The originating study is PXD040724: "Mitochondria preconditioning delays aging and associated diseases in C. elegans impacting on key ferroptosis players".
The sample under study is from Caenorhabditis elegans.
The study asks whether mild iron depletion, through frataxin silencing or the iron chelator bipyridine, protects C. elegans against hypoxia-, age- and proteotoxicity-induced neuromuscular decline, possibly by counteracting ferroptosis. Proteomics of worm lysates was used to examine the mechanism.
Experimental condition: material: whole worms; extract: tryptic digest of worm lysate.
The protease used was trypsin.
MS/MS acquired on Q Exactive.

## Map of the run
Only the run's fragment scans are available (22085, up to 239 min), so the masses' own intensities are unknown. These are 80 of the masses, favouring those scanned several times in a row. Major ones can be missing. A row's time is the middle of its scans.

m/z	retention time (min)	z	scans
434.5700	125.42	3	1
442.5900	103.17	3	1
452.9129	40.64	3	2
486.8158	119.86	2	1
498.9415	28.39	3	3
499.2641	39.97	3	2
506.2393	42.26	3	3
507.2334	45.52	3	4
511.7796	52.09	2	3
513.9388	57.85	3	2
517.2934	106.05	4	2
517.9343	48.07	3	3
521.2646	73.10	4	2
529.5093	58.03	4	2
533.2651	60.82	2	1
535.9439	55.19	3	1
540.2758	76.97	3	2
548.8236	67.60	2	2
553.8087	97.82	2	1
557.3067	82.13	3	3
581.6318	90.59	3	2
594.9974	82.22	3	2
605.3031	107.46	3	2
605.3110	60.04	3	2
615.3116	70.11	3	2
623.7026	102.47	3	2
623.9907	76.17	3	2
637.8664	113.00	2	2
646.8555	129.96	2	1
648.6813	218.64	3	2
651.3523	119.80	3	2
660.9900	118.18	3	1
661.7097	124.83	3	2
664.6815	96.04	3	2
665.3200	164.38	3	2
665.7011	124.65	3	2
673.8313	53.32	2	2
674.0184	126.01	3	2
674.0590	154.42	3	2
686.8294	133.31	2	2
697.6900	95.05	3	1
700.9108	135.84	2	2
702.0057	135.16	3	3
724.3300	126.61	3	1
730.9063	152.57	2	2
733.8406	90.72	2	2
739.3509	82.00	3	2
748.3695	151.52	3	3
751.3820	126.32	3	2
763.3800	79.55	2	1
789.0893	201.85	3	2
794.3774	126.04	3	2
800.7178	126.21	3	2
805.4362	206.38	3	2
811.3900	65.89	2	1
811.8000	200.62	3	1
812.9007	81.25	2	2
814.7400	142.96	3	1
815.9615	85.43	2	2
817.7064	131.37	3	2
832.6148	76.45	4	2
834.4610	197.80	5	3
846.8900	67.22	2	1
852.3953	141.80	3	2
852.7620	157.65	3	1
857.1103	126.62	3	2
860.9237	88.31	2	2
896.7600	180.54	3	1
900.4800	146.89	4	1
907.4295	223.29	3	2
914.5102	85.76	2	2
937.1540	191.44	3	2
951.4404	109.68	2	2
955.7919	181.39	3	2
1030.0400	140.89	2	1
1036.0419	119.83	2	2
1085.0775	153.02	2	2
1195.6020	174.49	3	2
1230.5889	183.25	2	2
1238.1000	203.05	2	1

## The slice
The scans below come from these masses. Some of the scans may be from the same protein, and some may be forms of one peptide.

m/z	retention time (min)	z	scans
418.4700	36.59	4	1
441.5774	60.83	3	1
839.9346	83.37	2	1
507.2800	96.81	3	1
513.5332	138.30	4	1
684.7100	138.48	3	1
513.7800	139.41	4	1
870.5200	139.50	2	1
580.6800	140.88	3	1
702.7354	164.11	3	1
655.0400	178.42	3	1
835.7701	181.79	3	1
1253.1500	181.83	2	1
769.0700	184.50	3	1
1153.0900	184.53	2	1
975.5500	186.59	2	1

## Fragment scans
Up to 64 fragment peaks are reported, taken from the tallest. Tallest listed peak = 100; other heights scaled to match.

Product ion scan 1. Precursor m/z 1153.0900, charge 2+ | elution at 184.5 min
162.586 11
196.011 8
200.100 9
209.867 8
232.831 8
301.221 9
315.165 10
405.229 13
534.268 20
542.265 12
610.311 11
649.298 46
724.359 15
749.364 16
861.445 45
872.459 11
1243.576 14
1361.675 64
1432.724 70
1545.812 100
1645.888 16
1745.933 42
Best match: NSISSATVLAC[+57.0215]NLLLVDEVMR
Estimated confidence: 90%
Next best: nothing close
Annotated peaks: 315.165 (b3) | 405.229 (y3) | 534.268 (y4) | 542.265 (b6-H2O) | 649.298 (y5) | 861.445 (y7) | 1361.675 (y11) | 1432.724 (y12) | 1545.812 (y13) | 1745.933 (y15)

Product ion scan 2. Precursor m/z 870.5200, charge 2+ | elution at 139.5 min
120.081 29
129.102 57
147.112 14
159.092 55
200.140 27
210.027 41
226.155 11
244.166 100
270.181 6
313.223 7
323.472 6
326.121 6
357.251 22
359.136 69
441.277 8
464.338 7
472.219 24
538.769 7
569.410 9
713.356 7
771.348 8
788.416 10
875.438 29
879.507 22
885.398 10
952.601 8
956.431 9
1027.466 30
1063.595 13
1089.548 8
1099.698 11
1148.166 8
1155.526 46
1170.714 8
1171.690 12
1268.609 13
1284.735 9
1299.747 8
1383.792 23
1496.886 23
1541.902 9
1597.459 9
Best match: AKLGAEAFAQALLVIPK
Estimated confidence: 99%
Next best: nothing close
Annotated peaks: 120.081 (imm. F) | 129.102 (y1-H2O) | 147.112 (y1) | 200.140 (b2) | 226.155 (y2-H2O) | 244.166 (y2) | 313.223 (b3) | 357.251 (y3) | 441.277 (b5) | 569.410 (y5) | 788.416 (b8) | 952.601 (y9) | 1099.698 (y10) | 1170.714 (y11) | 1284.735 (b13) | 1299.747 (y12) | 1383.792 (b14) | 1496.886 (b15)
Likely also present: DGWLIGAAATFDSSSNK/2 at m/z 870.41, with 359.136 (b3) | 472.219 (b4) | 885.398 (y8) | 956.431 (y9) | 1027.466 (y10) | 1155.526 (y12) | 1268.609 (y13)

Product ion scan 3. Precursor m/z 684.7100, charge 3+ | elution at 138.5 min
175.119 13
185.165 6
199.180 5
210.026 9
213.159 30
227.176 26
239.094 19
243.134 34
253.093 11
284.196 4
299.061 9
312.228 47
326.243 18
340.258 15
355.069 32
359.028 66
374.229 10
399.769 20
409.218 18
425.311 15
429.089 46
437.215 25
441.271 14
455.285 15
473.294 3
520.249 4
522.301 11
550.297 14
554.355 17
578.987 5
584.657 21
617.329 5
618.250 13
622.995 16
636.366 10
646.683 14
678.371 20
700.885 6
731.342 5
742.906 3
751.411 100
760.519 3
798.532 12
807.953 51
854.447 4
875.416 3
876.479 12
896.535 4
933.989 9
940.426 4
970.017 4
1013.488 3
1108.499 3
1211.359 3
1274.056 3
Best match: LADHITEC[+57.0215]VVDAVLAIRR with an M+1 precursor
Estimated confidence: 99%
Next best: nothing close
Annotated peaks: 175.119 (y1) | 284.196 (internal-AVL) | 399.769 (y7++) | 409.218 (a4) | 437.215 (b4) | 520.249 (b9++) | 522.301 (a5) | 550.297 (b5) | 584.657 (y15+++) | 622.995 (y16+++) | 636.366 (y11++) | 646.683 (y17+++) | 678.371 (prec-H2O+++) | 700.885 (y12++) | 742.906 (y13-NH3++) | 751.411 (y13++) | 798.532 (y7) | 807.953 (y14++) | 876.479 (y15++) | 896.535 (y8-NH3) | 933.989 (y16++) | 940.426 (b8)

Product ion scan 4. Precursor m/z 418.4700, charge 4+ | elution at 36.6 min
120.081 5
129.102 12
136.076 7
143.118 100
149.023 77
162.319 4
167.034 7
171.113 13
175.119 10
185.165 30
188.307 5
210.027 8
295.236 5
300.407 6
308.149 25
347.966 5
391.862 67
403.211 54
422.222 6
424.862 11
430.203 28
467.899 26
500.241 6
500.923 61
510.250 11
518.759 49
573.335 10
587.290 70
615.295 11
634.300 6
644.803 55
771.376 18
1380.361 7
Best match: GLVLDHGARHPDMPR
Estimated confidence: 99%
Next best: nothing close
Annotated peaks: 143.118 (a2) | 171.113 (b2) | 175.119 (y1) | 308.149 (y5++) | 391.862 (y10+++) | 403.211 (y3) | 430.203 (y11+++) | 467.899 (y12+++) | 500.923 (y13+++) | 510.250 (y9-NH3++) | 518.759 (y9++) | 587.290 (y10++) | 615.295 (y5) | 644.803 (y11++)

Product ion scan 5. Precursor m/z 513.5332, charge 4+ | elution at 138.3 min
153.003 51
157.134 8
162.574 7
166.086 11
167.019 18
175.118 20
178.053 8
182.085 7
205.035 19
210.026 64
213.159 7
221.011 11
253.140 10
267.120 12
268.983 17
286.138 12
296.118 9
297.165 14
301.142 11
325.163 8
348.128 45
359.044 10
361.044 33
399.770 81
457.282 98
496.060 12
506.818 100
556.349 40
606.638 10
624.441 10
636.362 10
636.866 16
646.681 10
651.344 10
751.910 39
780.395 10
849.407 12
Best match: LADHITEC[+57.0215]VVDAVLAIRR
Estimated confidence: 90%
Next best: nothing close
Annotated peaks: 157.134 (a2) | 175.118 (y1) | 213.159 (internal-VL) | 286.138 (internal-VDA) | 399.770 (y7++) | 457.282 (y8++) | 506.818 (y9++) | 556.349 (y10++) | 636.362 (y11++) | 646.681 (y17+++) | 651.344 (b6) | 780.395 (b7)

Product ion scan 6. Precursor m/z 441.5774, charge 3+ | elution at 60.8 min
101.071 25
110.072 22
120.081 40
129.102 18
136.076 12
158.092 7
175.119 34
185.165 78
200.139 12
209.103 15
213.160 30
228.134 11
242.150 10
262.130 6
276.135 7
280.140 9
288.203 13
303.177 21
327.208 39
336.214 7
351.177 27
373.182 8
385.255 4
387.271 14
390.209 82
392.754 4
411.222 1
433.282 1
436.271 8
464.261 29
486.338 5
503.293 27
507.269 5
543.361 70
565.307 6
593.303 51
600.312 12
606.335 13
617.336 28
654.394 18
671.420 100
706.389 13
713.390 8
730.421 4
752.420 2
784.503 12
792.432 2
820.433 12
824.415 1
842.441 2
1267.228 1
Best match: HAAALELNISGAR
Estimated confidence: 99%
Next best: nothing close
Annotated peaks: 110.072 (imm. H) | 158.092 (y1-NH3) | 175.119 (y1) | 200.139 (internal-LN-CO) | 209.103 (b2) | 228.134 (internal-LN) | 262.130 (b3-H2O) | 280.140 (b3) | 303.177 (y3) | 351.177 (b4) | 373.182 (y4-NH3) | 390.209 (y4) | 464.261 (b5) | 503.293 (y5) | 565.307 (a6) | 593.303 (b6) | 600.312 (y6-NH3) | 617.336 (y6) | 706.389 (b7) | 713.390 (y7-NH3) | 730.421 (y7) | 792.432 (a8) | 820.433 (b8) | 842.441 (y8-NH3)

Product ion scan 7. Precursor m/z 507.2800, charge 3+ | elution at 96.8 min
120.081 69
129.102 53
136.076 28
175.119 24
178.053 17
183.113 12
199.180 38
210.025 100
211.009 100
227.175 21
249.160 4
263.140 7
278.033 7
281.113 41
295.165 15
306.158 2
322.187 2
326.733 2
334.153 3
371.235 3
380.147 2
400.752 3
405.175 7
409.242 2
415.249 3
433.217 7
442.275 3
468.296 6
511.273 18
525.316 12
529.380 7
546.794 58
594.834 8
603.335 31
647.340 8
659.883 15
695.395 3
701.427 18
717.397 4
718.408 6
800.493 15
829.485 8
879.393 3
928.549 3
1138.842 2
Best match: EALLAAEREFITR with an M+1 precursor
Estimated confidence: 99%
Next best: nothing close
Annotated peaks: 120.081 (imm. F) | 175.119 (y1) | 409.242 (b4-H2O) | 433.217 (internal-REF) | 511.273 (y8++) | 546.794 (y9++) | 603.335 (y10++) | 659.883 (y11++) | 695.395 (y12++)

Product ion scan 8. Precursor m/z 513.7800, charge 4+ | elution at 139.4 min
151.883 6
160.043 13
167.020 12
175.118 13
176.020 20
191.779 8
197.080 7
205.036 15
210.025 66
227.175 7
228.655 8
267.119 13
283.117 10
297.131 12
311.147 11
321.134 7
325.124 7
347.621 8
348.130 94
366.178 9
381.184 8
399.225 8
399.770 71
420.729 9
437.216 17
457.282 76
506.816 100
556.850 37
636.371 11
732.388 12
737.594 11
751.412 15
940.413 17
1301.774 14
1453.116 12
Best match: LADHITEC[+57.0215]VVDAVLAIRR with an M+1 precursor
Estimated confidence: 90%
Next best: nothing close
Annotated peaks: 175.118 (y1) | 366.178 (internal-DHI) | 399.225 (internal-DAVL) | 399.770 (y7++) | 437.216 (b4) | 457.282 (y8++) | 506.816 (y9++) | 636.371 (y11++) | 751.412 (y13++) | 940.413 (b8)

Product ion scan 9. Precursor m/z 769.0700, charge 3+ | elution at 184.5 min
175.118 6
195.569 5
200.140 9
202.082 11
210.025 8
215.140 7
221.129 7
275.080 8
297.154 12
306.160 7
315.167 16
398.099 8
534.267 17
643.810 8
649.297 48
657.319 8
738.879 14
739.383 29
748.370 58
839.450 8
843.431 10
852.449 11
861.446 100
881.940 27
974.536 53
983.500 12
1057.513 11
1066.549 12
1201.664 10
The same neutral mass as scan 1, in a different charge state and at about the same time. Shared peaks include that scan's b3, y4, y5 and y7.
Best match: NSISSATVLAC[+57.0215]NLLLVDEVMR
Estimated confidence: 99%
Next best: nothing close
Annotated peaks: 175.118 (y1) | 202.082 (b2) | 275.080 (internal-C[+57.0215]N) | 297.154 (b3-H2O) | 306.160 (y2) | 315.167 (b3) | 534.267 (y4) | 649.297 (y5) | 748.370 (y6) | 843.431 (y7-H2O) | 861.446 (y7) | 974.536 (y8) | 1201.664 (y10)

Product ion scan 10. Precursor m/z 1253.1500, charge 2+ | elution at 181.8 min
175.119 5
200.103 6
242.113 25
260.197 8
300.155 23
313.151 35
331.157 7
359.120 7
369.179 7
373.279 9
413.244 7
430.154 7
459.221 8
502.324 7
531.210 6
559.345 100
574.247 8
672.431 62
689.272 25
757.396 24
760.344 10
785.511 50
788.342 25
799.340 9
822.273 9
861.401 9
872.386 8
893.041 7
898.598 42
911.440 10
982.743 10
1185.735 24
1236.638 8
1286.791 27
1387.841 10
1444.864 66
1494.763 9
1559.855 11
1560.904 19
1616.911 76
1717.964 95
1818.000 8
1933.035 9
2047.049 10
Best match: ASTAQDDVTGDGTTSTVLLIGELLK
Estimated confidence: 99%
Next best: nothing close
Annotated peaks: 200.103 (internal-AQ) | 242.113 (b3-H2O) | 260.197 (y2) | 300.155 (internal-IGE) | 313.151 (b4-H2O) | 331.157 (b4) | 359.120 (internal-QDD) | 373.279 (y3) | 430.154 (internal-AQDD) | 459.221 (b5) | 502.324 (y4) | 559.345 (y5) | 574.247 (b6) | 672.431 (y6) | 689.272 (b7) | 760.344 (a8) | 785.511 (y7) | 788.342 (b8) | 898.598 (y8) | 1185.735 (y11) | 1286.791 (y12) | 1387.841 (y13) | 1444.864 (y14) | 1616.911 (y16) | 1717.964 (y17)

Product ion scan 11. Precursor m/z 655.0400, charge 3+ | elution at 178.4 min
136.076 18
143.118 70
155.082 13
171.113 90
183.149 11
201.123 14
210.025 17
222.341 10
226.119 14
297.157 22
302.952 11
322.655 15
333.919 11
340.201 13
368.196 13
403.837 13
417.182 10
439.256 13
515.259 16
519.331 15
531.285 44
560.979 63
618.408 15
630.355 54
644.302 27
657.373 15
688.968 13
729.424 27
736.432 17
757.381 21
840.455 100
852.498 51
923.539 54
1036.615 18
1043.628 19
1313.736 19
Best match: AVLPGAAAFEIAAYVMLKK
Estimated confidence: 90%
Next best: nothing close
Annotated peaks: 136.076 (imm. Y) | 143.118 (a2) | 155.082 (internal-PG) | 171.113 (b2) | 226.119 (internal-PGA) | 297.157 (internal-PGAA) | 515.259 (internal-PGAAAF) | 519.331 (y4) | 618.408 (y5) | 840.455 (y16++) | 852.498 (y7) | 923.539 (y8) | 1036.615 (y9)

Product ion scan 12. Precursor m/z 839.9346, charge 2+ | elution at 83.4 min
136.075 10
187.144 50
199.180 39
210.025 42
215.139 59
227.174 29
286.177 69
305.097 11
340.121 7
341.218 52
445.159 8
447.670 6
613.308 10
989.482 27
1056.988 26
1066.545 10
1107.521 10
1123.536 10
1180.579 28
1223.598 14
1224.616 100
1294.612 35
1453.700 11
Best match: TLAVNGGYDAQETLVK
Estimated confidence: 90%
Next best: nothing close
Annotated peaks: 136.075 (imm. Y) | 187.144 (a2) | 215.139 (b2) | 286.177 (b3) | 1066.545 (y9) | 1180.579 (y11) | 1294.612 (y12)

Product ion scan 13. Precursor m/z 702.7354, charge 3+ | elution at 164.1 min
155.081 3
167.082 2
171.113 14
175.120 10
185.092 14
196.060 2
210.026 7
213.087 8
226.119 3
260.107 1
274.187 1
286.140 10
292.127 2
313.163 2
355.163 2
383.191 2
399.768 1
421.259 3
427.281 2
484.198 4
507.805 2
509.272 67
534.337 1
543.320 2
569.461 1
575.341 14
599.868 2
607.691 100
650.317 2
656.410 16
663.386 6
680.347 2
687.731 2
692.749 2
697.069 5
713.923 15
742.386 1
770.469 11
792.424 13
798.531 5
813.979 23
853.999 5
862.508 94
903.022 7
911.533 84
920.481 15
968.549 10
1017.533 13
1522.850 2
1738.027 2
Best match: GIDPPSLDLLASEGILALRR
Estimated confidence: 99%
Next best: nothing close
Annotated peaks: 171.113 (b2) | 175.120 (y1) | 286.140 (b3) | 383.191 (b4) | 399.768 (y7++) | 427.281 (y3-NH3) | 507.805 (y9++) | 599.868 (y11++) | 607.691 (y17+++) | 656.410 (y12++) | 713.923 (y13++) | 770.469 (y14++) | 798.531 (y7) | 813.979 (y15++) | 853.999 (y16-NH3++) | 862.508 (y16++) | 968.549 (y18++)

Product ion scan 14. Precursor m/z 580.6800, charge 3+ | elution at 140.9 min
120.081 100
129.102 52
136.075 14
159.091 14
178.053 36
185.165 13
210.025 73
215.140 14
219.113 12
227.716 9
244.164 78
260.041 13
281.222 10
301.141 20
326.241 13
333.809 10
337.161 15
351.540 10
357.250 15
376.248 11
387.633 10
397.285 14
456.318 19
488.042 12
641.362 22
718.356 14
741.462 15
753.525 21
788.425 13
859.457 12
Same neutral mass as scan 2, at another charge. The peaks in common include that scan's b8, y2 and y3.
Best match: AKLGAEAFAQALLVIPK
Estimated confidence: 90%
Next best: nothing close
Annotated peaks: 120.081 (imm. F) | 129.102 (y1-H2O) | 219.113 (internal-AF) | 244.164 (y2) | 357.250 (y3) | 456.318 (y4) | 641.362 (b7) | 753.525 (y7) | 788.425 (b8) | 859.457 (b9)

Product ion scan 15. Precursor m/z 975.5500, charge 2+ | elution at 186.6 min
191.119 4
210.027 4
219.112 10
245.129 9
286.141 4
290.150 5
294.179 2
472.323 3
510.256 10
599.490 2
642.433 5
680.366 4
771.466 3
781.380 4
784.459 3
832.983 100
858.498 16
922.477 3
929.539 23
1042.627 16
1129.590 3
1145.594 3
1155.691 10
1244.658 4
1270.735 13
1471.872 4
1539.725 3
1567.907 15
Against scan 13, this peptide measures about 156.10 Da lighter. The peaks in common include that scan's b3. Shifted by that mass, divided by the ion's charge: scan 13's y7 to 642.433 (y6 here), y16++ to 784.459 (y15++ here).
Best match: GIDPPSLDLLASEGILALR
Estimated confidence: 99%
Next best: nothing close
Annotated peaks: 286.141 (b3) | 472.323 (y4) | 510.256 (internal-PPSLD) | 642.433 (y6) | 680.366 (b7) | 771.466 (y7) | 784.459 (y15++) | 832.983 (y16++) | 858.498 (y8) | 929.539 (y9) | 1042.627 (y10) | 1155.691 (y11) | 1270.735 (y12) | 1567.907 (y15)

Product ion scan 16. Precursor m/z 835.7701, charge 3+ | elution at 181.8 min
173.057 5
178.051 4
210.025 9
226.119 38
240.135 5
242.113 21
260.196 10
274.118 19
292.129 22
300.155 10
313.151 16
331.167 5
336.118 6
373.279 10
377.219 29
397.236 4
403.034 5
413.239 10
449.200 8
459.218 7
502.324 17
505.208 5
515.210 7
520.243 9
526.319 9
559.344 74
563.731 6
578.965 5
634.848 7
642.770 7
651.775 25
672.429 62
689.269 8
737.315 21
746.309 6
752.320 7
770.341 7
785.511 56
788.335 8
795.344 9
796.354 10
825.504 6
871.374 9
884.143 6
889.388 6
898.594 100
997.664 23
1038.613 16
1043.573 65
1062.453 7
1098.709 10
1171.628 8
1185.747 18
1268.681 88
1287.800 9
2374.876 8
Same neutral mass as scan 10, at another charge and at about the same time. The peaks in common include that scan's y2, y3, y4, y5, y6, y7, y8 and y11.
Best match: ASTAQDDVTGDGTTSTVLLIGELLK
Estimated confidence: 99%
Next best: nothing close
Annotated peaks: 173.057 (internal-GD) | 242.113 (b3-H2O) | 260.196 (y2) | 300.155 (internal-IGE) | 313.151 (b4-H2O) | 373.279 (y3) | 413.239 (internal-LIGE) | 459.218 (b5) | 502.324 (y4) | 559.344 (y5) | 672.429 (y6) | 689.269 (b7) | 770.341 (b8-H2O) | 785.511 (y7) | 788.335 (b8) | 871.374 (b9-H2O) | 889.388 (b9) | 898.594 (y8) | 997.664 (y9) | 1098.709 (y10) | 1185.747 (y11)

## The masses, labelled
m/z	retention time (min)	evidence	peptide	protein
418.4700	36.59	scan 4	GLVLDHGARHPDMPR	cct-6
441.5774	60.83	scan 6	HAAALELNISGAR	cct-6
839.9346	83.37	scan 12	TLAVNGGYDAQETLVK	cct-6
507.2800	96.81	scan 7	EALLAAEREFITR with an M+1 precursor	cct-6
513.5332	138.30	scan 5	LADHITEC[+57.0215]VVDAVLAIRR	cct-6
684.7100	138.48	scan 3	LADHITEC[+57.0215]VVDAVLAIRR with an M+1 precursor	cct-6
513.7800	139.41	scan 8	LADHITEC[+57.0215]VVDAVLAIRR with an M+1 precursor	cct-6
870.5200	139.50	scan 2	AKLGAEAFAQALLVIPK	cct-6
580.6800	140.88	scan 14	AKLGAEAFAQALLVIPK	cct-6
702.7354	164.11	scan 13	GIDPPSLDLLASEGILALRR	cct-6
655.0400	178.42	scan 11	AVLPGAAAFEIAAYVMLKK	cct-6
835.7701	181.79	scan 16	ASTAQDDVTGDGTTSTVLLIGELLK	cct-6
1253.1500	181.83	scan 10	ASTAQDDVTGDGTTSTVLLIGELLK	cct-6
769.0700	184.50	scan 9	NSISSATVLAC[+57.0215]NLLLVDEVMR	cct-6
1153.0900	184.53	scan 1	NSISSATVLAC[+57.0215]NLLLVDEVMR	cct-6
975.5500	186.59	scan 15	GIDPPSLDLLASEGILALR	cct-6

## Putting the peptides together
- Scans 1, 2, 3, 4, 5, 6, 7, 8, 9, 10, 11, 12, 13, 14, 15 and 16: 11 peptides of T-complex protein 1 subunit zeta (cct-6, P46550). These scans cover residues 16-28, 80-104, 164-181, 209-223, 257-269, 300-319, 410-428, 437-469 and 507-527 of its 539 residues.